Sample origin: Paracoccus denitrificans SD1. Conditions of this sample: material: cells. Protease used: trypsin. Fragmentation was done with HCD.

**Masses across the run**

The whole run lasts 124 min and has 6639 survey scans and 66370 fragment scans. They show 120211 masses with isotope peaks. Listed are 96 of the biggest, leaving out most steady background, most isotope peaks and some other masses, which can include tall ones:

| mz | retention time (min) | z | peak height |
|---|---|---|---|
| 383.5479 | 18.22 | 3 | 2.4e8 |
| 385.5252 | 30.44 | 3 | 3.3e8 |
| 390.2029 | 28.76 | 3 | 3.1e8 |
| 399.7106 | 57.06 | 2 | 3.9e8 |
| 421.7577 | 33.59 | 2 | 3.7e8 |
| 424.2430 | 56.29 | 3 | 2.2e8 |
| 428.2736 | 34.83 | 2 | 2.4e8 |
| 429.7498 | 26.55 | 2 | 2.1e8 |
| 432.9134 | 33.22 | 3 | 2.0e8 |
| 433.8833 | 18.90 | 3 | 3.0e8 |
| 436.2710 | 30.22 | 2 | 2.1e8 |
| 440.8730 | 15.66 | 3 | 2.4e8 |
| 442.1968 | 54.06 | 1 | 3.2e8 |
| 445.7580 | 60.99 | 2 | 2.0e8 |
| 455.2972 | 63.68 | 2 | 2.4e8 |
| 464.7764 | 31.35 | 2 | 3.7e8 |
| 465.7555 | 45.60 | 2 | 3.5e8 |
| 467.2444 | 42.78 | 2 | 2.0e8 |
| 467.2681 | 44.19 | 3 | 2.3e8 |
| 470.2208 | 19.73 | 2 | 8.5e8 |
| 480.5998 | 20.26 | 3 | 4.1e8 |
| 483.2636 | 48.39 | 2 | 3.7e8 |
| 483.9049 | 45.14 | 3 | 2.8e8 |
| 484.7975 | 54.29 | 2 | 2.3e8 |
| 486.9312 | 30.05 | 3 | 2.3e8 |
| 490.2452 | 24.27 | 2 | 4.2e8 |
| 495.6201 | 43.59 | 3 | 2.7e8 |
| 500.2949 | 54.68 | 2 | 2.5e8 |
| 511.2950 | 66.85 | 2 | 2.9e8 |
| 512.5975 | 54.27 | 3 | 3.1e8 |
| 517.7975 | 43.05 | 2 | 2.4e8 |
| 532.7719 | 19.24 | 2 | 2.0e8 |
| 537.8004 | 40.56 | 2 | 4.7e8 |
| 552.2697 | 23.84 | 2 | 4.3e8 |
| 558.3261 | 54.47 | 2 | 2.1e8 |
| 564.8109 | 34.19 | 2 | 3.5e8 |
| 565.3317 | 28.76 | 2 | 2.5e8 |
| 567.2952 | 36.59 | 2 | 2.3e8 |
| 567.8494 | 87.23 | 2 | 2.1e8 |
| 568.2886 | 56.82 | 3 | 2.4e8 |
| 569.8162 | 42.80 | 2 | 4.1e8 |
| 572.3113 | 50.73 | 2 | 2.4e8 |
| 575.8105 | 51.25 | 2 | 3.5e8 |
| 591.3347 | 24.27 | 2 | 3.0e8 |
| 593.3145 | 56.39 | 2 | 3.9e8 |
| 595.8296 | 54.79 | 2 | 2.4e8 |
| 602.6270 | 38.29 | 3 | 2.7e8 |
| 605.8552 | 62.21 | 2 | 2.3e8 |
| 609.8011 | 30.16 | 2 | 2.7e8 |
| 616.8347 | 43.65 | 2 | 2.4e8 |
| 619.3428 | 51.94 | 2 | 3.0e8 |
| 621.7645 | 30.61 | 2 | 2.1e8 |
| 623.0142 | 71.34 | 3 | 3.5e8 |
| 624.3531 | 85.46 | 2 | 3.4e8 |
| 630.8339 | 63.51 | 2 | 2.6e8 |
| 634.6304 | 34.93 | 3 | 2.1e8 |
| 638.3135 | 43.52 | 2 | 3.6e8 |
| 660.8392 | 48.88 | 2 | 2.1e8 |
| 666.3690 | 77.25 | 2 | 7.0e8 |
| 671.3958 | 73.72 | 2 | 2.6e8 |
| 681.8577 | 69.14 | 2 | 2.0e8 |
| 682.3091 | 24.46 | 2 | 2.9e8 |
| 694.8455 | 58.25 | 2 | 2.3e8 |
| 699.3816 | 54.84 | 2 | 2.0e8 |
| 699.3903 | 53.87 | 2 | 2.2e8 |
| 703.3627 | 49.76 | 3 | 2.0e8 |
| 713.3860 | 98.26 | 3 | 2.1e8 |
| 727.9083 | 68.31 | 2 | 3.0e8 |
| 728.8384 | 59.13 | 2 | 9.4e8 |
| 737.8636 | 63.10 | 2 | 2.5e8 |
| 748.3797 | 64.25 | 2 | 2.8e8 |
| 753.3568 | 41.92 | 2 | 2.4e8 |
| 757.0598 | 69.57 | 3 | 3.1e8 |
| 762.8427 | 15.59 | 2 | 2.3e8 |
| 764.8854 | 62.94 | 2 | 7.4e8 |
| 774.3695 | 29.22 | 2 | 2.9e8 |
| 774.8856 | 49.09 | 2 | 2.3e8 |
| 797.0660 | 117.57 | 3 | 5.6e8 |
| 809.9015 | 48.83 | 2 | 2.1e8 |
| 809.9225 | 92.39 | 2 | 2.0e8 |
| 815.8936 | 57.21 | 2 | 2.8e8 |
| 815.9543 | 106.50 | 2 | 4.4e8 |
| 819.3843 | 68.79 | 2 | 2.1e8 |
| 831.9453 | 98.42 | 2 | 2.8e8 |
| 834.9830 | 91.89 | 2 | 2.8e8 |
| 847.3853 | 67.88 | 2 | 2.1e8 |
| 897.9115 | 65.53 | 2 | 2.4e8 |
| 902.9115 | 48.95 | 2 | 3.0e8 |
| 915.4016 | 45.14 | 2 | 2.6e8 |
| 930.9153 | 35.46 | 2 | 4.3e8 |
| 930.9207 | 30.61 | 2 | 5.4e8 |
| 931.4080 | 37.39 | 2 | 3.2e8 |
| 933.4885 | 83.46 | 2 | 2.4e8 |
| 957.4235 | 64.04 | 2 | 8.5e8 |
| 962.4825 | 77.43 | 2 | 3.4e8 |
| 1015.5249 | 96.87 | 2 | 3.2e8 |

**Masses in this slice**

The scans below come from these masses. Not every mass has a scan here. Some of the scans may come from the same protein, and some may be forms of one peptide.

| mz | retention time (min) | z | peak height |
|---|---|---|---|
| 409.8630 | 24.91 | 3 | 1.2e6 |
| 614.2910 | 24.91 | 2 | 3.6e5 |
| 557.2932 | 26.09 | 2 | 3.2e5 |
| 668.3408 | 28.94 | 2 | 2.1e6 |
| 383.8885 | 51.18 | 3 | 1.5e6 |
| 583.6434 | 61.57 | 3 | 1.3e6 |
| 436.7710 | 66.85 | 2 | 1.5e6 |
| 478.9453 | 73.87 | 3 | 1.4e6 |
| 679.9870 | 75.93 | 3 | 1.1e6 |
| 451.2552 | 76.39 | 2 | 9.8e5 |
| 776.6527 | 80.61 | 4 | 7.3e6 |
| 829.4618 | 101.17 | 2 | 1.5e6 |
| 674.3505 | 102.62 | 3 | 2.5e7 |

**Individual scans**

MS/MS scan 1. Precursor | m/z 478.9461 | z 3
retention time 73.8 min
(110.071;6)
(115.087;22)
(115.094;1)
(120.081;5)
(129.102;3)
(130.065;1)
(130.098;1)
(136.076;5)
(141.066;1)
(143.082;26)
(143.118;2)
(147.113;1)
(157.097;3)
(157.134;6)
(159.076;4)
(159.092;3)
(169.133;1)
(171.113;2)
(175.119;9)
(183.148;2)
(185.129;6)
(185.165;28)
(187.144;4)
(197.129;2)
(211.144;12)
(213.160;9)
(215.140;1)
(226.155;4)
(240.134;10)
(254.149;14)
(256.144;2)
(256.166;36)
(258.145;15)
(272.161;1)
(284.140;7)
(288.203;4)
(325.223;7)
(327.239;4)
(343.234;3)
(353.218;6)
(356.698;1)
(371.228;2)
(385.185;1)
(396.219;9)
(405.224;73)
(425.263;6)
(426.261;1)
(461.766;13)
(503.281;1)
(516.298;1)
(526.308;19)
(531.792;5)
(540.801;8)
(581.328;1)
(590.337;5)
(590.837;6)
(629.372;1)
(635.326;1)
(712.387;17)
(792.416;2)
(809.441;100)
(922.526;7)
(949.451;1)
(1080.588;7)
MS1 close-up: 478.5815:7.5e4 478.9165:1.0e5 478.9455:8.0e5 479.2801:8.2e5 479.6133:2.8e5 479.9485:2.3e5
Candidate: AALVGTLPWTHIR
Estimated confidence: very high, 99%
Protein: DNA alkylation repair protein (Pden_2256, A1B4A4)
Annotation: Imm-H at 110.071; a2 at 115.087; int VG-28 at 129.102; int GT-18 at 141.066; b2 at 143.082; int VG at 157.097; int AL-28 at 157.134; int GT at 159.076; Imm-W at 159.092; y1 at 175.119; int LP-28 at 183.148; int AL at 185.129; int LV-28 at 185.165; int TL-28 at 187.144; int TL-18 at 197.129; int LP at 211.144; int LV at 213.160; int TL at 215.140; int VGT-18 at 240.134; int GTL-18 at 254.149; int PW-28 at 256.144; b3 at 256.166; int VGT at 258.145; int GTL at 272.161; int PW at 284.140; y2 at 288.203; y5(2+) at 356.698; int LVGT at 371.228; int PWT at 385.185; y6-18(2+) at 396.219; y6(2+) at 405.224; y3 at 425.263; y7(2+) at 461.766; y8-18(2+) at 503.281; y4 at 526.308; y9-18(2+) at 531.792; y9(2+) at 540.801; y10-18(2+) at 581.328; y10(2+) at 590.337; y10(2+) M+1 at 590.837; int PWTHI at 635.326; y5 at 712.387; y6-17 at 792.416; y6 at 809.441; y7 at 922.526; y9 at 1080.588

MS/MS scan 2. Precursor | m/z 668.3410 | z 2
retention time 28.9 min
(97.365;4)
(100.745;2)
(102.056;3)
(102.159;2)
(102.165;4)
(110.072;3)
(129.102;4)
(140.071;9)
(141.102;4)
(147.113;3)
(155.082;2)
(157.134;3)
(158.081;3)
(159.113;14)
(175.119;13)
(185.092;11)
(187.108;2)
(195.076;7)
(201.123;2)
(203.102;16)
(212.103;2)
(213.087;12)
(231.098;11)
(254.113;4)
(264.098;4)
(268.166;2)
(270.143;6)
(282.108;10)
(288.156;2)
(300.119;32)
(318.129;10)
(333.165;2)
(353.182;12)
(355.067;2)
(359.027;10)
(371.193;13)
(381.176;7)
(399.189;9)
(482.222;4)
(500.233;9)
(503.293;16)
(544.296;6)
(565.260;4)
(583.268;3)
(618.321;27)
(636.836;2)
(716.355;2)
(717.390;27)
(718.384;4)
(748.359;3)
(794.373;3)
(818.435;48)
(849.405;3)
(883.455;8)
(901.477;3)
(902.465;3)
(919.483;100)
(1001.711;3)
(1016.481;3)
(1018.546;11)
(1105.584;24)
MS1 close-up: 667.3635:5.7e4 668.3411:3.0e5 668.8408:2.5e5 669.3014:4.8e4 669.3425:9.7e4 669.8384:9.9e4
Candidate: ETSVTTVDNTIR
Estimated confidence: very high, 99%
Protein: Histidine utilization repressor (Pden_4940, A1BBV6)
Annotation: a1 at 102.056; int SV-28 at 159.113; y1 at 175.119; int SV at 187.108; int VT at 201.123; a2 at 203.102; b2-18 at 213.087; b2 at 231.098; int TSV-18 at 270.143; int TSV at 288.156; b3-18 at 300.119; b3 at 318.129; b4-18 at 399.189; b5-18 at 500.233; y4 at 503.293; y10-18(2+) at 544.296; y5 at 618.321; y6 at 717.390; y7 at 818.435; y8-18 at 901.477; y8-17 at 902.465; y8 at 919.483; y9 at 1018.546; y10 at 1105.584

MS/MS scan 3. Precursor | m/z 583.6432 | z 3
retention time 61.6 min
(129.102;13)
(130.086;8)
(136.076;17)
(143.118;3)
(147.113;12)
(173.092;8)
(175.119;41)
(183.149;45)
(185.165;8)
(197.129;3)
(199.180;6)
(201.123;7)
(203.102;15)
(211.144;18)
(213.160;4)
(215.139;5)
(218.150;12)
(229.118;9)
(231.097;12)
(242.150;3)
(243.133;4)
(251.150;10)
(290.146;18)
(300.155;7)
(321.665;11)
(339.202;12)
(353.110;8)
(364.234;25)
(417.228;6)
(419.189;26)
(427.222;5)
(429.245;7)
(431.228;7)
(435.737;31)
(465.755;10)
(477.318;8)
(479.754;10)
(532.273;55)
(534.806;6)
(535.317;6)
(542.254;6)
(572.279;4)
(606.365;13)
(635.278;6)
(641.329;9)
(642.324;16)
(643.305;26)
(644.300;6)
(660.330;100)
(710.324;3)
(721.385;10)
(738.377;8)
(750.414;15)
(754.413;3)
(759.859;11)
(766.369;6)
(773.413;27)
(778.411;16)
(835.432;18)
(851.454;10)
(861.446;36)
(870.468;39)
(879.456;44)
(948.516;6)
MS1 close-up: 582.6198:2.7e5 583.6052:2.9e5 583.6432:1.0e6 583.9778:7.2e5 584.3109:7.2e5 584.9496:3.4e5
Candidate: LLHLEDGTPIQLEDR
Estimated confidence: very high, 99%
Protein: Histidine utilization repressor (Pden_4940, A1BBV6)
Annotation: y1 at 175.119; int PI-28 at 183.149; a2 at 199.180; int PI at 211.144; int LE-28 at 215.139; int IQ at 242.150; int LE at 243.133; int LH at 251.150; y2 at 290.146; y5-18(2+) at 321.665; int PIQ at 339.202; b3 at 364.234; y3 at 419.189; y7-17(2+) at 427.222; b8-18(2+) at 431.228; y7(2+) at 435.737; b4 at 477.318; b9-18(2+) at 479.754; y4 at 532.273; y10(2+) at 572.279; b5 at 606.365; y5-18 at 642.324; y5-17 at 643.305; y5 at 660.330; b6 at 721.385; a7 at 750.414; y6 at 773.413; b7 at 778.411; b8-18 at 861.446; y7 at 870.468; b8 at 879.456

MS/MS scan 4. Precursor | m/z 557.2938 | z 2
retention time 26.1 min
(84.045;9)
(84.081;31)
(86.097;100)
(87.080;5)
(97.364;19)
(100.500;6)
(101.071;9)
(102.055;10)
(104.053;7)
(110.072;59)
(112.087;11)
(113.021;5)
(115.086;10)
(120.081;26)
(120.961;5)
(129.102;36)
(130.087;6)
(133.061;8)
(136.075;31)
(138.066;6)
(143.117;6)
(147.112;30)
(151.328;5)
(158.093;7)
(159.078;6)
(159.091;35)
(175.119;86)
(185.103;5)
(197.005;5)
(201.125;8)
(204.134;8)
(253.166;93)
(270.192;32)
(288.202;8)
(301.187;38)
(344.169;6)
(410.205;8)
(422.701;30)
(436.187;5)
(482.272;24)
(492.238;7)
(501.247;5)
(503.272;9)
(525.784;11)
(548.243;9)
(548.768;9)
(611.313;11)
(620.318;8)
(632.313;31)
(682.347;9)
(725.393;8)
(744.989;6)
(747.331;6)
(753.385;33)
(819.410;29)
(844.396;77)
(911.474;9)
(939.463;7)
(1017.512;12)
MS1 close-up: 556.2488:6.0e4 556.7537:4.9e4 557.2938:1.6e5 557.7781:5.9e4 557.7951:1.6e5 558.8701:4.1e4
Candidate: IRPDEAAWR
Estimated confidence: very high, 99%
Protein: DNA alkylation repair protein (Pden_2256, A1B4A4)
Annotation: Imm-E-18 at 84.045; Imm-L/I at 86.097; Imm-E at 102.055; Imm-R-17 at 112.087; y1-17 at 158.093; Imm-W at 159.091; y1 at 175.119; b2-17 at 253.166; b2 at 270.192; y2-17 at 344.169; y7(2+) at 422.701; b4 at 482.272; y8-17(2+) at 492.238; y4 at 503.272; b5 at 611.313; y5 at 632.313; b6 at 682.347; a7 at 725.393; y6 at 747.331; b7 at 753.385; y7 at 844.396; a8 at 911.474; b8 at 939.463

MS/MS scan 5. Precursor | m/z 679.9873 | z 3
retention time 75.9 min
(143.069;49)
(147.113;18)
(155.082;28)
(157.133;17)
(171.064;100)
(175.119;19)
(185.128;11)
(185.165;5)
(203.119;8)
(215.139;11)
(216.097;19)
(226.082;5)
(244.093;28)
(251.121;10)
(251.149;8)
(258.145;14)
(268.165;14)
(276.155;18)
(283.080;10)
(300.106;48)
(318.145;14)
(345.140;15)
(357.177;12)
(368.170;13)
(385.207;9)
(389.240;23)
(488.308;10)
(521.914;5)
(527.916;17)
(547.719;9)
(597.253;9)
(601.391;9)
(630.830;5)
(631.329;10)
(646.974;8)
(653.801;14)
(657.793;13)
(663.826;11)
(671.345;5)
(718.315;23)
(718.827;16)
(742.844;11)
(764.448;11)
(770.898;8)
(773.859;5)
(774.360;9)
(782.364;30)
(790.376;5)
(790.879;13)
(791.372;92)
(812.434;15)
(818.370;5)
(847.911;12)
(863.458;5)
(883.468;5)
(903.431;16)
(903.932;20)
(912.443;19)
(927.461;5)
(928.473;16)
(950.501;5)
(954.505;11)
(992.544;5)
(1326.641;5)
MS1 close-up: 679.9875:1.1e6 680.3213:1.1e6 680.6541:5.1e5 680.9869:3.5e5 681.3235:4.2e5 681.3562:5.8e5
Candidate: none found
Some peaks fit a peptide that may have been co-isolated: ALEALTLGEDAAASSGVHLGR (3+, m/z 680.03): y1 at 175.119; b2 at 185.128; b4 at 385.207; y8 at 812.434; y9 at 883.468; y10 at 954.505; y14 at 1326.641

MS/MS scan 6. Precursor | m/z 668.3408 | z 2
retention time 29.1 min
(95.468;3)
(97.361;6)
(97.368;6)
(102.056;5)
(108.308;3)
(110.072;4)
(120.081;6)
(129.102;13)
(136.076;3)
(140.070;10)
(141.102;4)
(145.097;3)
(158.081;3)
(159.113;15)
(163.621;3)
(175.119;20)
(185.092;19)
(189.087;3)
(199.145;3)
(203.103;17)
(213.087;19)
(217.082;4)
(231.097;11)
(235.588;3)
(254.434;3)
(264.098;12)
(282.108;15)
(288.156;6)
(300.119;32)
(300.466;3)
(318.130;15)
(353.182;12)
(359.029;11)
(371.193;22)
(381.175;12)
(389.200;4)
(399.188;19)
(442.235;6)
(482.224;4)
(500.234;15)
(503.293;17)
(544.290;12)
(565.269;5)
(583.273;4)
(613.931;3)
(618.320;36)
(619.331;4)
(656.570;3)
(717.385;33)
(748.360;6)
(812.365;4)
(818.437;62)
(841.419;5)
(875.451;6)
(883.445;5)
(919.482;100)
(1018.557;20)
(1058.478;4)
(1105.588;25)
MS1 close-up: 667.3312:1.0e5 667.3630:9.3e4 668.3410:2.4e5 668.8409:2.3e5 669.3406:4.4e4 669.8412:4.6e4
Same precursor as scan 2 and at about the same time. Recurring here: scan 2's y1, y4, y5, y6, y7, y8, y9 and y10.
Candidate: ETSVTTVDNTIR
Estimated confidence: very high, 99%
Protein: Histidine utilization repressor (Pden_4940, A1BBV6)
Annotation: a1 at 102.056; y1 at 175.119; int TS at 189.087; a2 at 203.103; b2-18 at 213.087; b2 at 231.097; int TSV at 288.156; b3-18 at 300.119; b3 at 318.130; int TSVT at 389.200; b4-18 at 399.188; b5-18 at 500.234; y4 at 503.293; y10-18(2+) at 544.290; y5 at 618.320; y6 at 717.385; y7 at 818.437; y8 at 919.482; y9 at 1018.557; y10 at 1105.588

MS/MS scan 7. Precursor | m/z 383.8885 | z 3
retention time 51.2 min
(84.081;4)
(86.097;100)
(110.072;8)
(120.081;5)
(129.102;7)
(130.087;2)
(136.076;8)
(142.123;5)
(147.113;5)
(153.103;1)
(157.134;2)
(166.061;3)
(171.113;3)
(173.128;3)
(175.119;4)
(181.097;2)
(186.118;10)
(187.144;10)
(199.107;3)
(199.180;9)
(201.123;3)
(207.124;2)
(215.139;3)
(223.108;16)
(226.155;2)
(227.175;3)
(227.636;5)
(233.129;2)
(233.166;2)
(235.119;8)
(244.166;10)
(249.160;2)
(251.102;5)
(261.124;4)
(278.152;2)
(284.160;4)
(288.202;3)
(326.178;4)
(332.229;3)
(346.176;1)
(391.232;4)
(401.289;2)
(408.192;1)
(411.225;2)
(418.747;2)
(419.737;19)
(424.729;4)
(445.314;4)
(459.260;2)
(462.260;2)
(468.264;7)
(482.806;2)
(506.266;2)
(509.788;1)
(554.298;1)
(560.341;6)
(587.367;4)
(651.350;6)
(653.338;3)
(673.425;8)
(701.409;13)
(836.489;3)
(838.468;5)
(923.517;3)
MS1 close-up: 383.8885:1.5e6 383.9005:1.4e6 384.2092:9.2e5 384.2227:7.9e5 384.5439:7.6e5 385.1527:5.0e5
Candidate: ITPHNWLLR
Estimated confidence: very high, 99%
Protein: Histidine utilization repressor (Pden_4940, A1BBV6)
Annotation: Imm-L/I at 86.097; Imm-H at 110.072; int TP-28 at 171.113; y1 at 175.119; int TP-18 at 181.097; a2 at 187.144; int TP at 199.107; int PH-28 at 207.124; b2 at 215.139; int PH at 235.119; y2 at 288.202; y3 at 401.289; y6-17(2+) at 411.225; y6(2+) at 419.737; y7(2+) at 468.264; y4 at 587.367; y5 at 701.409; y6 at 838.468
Probable second peptide in the scan: ILSYLDIGKK (3+, m/z 383.90): y1 at 147.113; b2 at 227.175; y3 at 332.229; y4 at 445.314; y5 at 560.341; y6 at 673.425; y7 at 836.489; y8 at 923.517

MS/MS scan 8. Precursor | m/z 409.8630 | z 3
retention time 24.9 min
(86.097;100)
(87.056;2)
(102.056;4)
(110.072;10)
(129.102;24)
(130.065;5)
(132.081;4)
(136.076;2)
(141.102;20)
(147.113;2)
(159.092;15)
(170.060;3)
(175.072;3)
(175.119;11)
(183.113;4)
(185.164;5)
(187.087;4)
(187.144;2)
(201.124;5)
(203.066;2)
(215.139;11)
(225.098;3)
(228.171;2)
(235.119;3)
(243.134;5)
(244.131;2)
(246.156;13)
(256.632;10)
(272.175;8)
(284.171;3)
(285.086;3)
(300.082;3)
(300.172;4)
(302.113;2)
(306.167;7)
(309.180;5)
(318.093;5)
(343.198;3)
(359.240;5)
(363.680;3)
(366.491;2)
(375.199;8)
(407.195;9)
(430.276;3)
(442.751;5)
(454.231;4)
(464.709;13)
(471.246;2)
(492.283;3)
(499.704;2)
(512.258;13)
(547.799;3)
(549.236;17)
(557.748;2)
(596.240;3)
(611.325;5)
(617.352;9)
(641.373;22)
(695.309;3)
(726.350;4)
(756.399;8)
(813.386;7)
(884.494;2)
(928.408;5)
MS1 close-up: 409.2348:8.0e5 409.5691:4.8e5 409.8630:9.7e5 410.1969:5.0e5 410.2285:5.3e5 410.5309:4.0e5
Candidate: LWDSDVHEAR
Estimated confidence: very high, 99%
Protein: DNA alkylation repair protein (Pden_2256, A1B4A4)
Annotation: Imm-L/I at 86.097; Imm-E at 102.056; Imm-H at 110.072; Imm-W at 159.092; int DS-28 at 175.072; y1 at 175.119; int DS at 203.066; y2 at 246.156; y4(2+) at 256.632; a2 at 272.175; int DSD-18 at 300.082; b2 at 300.172; int WD at 302.113; y5(2+) at 306.167; int DSD at 318.093; y6(2+) at 363.680; y3 at 375.199; y7(2+) at 407.195; y8(2+) at 464.709; y4 at 512.258; y9-17(2+) at 549.236; y9(2+) at 557.748; y5 at 611.325; y6 at 726.350; y7 at 813.386; y8 at 928.408
Probable second peptide in the scan: IEVKDPNAIAR (3+, m/z 409.23): b2 at 243.134; y3 at 359.240; y4 at 430.276; y6 at 641.373; y7 at 756.399; y8 at 884.494

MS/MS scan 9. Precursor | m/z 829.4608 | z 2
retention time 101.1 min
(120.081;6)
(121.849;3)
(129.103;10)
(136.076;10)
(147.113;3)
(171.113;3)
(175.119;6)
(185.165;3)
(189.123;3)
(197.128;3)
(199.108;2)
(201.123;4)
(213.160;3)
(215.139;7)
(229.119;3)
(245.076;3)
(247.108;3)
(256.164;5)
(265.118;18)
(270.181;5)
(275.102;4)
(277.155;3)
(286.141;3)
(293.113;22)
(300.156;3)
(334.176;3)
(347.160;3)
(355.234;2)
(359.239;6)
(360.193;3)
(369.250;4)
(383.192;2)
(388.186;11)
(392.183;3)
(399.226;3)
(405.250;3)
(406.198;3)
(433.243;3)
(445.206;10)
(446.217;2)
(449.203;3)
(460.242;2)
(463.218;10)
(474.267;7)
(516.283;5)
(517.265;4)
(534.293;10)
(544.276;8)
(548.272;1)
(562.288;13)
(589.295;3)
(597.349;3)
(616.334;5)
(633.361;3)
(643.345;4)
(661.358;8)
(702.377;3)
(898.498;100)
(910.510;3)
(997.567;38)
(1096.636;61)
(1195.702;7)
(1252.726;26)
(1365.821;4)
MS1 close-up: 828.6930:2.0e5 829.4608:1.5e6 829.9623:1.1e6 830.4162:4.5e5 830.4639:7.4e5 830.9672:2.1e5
Candidate: EYLGVVVPVIDDLAR
Estimated confidence: very high, 99%
Protein: DNA alkylation repair protein (Pden_2256, A1B4A4)
Annotation: Imm-Y at 136.076; int LG at 171.113; y1 at 175.119; int VI-28 at 185.165; int VP at 197.128; int ID-28 at 201.123; int VI at 213.160; int ID at 229.119; int GVV at 256.164; a2 at 265.118; int LGV at 270.181; b2-18 at 275.102; int YL at 277.155; b2 at 293.113; int DLA at 300.156; int YLG at 334.176; int GVVV at 355.234; y3 at 359.239; int LGVV at 369.250; b3-18 at 388.186; b3 at 406.198; int YLGV at 433.243; b4-18 at 445.206; b4 at 463.218; y4 at 474.267; a5 at 534.293; b5-18 at 544.276; b5 at 562.288; y5 at 589.295; a6 at 633.361; b6-18 at 643.345; b6 at 661.358; y6 at 702.377; y8 at 898.498; y9 at 997.567; y10 at 1096.636; y11 at 1195.702; y12 at 1252.726; y13 at 1365.821

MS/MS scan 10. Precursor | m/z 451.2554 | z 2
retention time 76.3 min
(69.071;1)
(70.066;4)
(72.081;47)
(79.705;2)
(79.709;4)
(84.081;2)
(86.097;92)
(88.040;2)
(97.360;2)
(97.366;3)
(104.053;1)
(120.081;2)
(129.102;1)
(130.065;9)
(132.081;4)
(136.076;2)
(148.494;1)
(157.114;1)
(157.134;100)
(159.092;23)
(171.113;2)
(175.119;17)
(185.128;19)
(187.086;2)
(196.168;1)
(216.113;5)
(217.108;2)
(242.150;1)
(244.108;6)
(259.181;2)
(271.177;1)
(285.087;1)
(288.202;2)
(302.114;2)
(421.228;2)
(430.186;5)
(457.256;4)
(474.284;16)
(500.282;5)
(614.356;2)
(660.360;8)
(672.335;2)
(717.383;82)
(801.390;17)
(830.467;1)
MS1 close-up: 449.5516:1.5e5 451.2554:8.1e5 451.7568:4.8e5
Candidate: AIGWWLR
Estimated confidence: very high, 99%
Protein: DNA alkylation repair protein (Pden_2256, A1B4A4)
Annotation: Imm-L/I at 86.097; a2 at 157.134; Imm-W at 159.092; int IG at 171.113; y1 at 175.119; b2 at 185.128; int GW-28 at 216.113; b3 at 242.150; int GW at 244.108; y2-17 at 271.177; y2 at 288.202; int GWW at 430.186; y3-17 at 457.256; y3 at 474.284; y4 at 660.360; y5 at 717.383; y6 at 830.467

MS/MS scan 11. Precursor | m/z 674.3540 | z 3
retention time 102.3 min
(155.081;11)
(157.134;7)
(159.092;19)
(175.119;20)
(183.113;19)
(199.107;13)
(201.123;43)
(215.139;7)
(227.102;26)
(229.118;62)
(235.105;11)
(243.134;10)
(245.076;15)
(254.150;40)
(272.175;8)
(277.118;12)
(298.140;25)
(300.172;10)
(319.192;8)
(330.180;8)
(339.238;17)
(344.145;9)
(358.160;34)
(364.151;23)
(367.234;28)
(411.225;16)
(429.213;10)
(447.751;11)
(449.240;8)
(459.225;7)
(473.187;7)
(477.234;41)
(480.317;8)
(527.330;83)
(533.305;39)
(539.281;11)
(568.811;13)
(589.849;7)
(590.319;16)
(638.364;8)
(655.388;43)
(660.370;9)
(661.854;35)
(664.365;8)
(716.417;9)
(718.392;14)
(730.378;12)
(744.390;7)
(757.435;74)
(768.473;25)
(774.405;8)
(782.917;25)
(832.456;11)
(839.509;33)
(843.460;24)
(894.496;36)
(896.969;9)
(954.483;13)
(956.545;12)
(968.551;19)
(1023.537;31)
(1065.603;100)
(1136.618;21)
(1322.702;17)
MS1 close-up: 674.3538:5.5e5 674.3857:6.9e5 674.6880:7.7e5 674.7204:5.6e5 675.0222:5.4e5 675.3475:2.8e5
Candidate: LDEVELWLEHPSLWVR
Estimated confidence: very high, 99%
Protein: DNA alkylation repair protein (Pden_2256, A1B4A4)
Annotation: Imm-W at 159.092; y1 at 175.119; a2 at 201.123; b2 at 229.118; int DEV at 344.145; b3 at 358.160; int ELW at 429.213; y7(2+) at 447.751; int DEVE at 473.187; y9(2+) at 568.811; y10(2+) at 661.854; y11(2+) at 718.392; y6 at 757.435; y12-17(2+) at 774.405; y12(2+) at 782.917; y13(2+) at 832.456; y7 at 894.496; y14(2+) at 896.969; y15(2+) at 954.483; y8 at 1023.537; y9 at 1136.618; y10 at 1322.702
Probable second peptide in the scan: ISFEIPGVLPEAIQPVGVR (3+, m/z 674.39): b4 at 477.234; y5 at 527.330; b5 at 590.319; y6 at 655.388; b7 at 744.390; y7 at 768.473; y8 at 839.509; b8 at 843.460; b9 at 956.545; y9 at 968.551; y10 at 1065.603

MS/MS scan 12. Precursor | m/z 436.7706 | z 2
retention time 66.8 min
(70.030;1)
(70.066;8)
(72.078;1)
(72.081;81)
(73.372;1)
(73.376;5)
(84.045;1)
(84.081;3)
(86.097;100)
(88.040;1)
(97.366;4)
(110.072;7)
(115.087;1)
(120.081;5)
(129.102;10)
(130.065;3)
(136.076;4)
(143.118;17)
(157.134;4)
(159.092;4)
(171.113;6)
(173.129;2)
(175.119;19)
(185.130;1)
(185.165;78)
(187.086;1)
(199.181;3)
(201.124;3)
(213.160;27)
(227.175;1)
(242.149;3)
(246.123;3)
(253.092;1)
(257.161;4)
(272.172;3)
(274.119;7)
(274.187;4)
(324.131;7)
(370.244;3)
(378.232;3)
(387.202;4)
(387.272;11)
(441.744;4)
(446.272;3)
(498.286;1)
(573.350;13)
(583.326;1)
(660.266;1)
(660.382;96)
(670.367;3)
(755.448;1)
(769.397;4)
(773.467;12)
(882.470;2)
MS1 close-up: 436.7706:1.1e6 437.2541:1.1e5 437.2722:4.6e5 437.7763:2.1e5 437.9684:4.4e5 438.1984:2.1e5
Candidate: VLSWLVR
Estimated confidence: very high, 99%
Protein: DNA alkylation repair protein (Pden_2256, A1B4A4)
Annotation: Imm-V at 72.081; Imm-L/I at 86.097; Imm-W at 159.092; int LS-28 at 173.129; y1 at 175.119; a2 at 185.165; int LS at 201.124; b2 at 213.160; int SW-28 at 246.123; y2-17 at 257.161; int SW at 274.119; y2 at 274.187; y3-17 at 370.244; y6-18(2+) at 378.232; int LSW at 387.202; y3 at 387.272; y4 at 573.350; y5 at 660.382; y6 at 773.467

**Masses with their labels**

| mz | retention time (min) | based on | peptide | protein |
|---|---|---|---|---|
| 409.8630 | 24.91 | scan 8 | LWDSDVHEAR | DNA alkylation repair protein (A1B4A4) |
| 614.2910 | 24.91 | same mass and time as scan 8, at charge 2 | LWDSDVHEAR | DNA alkylation repair protein (A1B4A4) |
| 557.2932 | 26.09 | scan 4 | IRPDEAAWR | DNA alkylation repair protein (A1B4A4) |
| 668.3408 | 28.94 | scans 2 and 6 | ETSVTTVDNTIR | Histidine utilization repressor (A1BBV6) |
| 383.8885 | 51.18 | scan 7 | ITPHNWLLR | Histidine utilization repressor (A1BBV6) |
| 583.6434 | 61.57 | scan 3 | LLHLEDGTPIQLEDR | Histidine utilization repressor (A1BBV6) |
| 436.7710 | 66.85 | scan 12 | VLSWLVR | DNA alkylation repair protein (A1B4A4) |
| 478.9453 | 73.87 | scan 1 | AALVGTLPWTHIR | DNA alkylation repair protein (A1B4A4) |
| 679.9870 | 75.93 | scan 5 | unlabelled | - |
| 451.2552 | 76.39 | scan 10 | AIGWWLR | DNA alkylation repair protein (A1B4A4) |
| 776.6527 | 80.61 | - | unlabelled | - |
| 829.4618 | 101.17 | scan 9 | EYLGVVVPVIDDLAR | DNA alkylation repair protein (A1B4A4) |
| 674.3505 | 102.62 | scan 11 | LDEVELWLEHPSLWVR | DNA alkylation repair protein (A1B4A4) |

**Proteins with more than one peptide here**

- Scans 1, 4, 8, 9, 10, 11 and 12: 7 peptides of DNA alkylation repair protein (Pden_2256, A1B4A4). These scans cover residues 28-42, 60-69, 81-89, 122-137, 139-151, 164-170 and 182-188 of its 234 residues.
- Scans 2, 3, 6 and 7: 3 peptides of Histidine utilization repressor (Pden_4940, A1BBV6). These scans cover residues 133-147 and 165-185 of its 254 residues.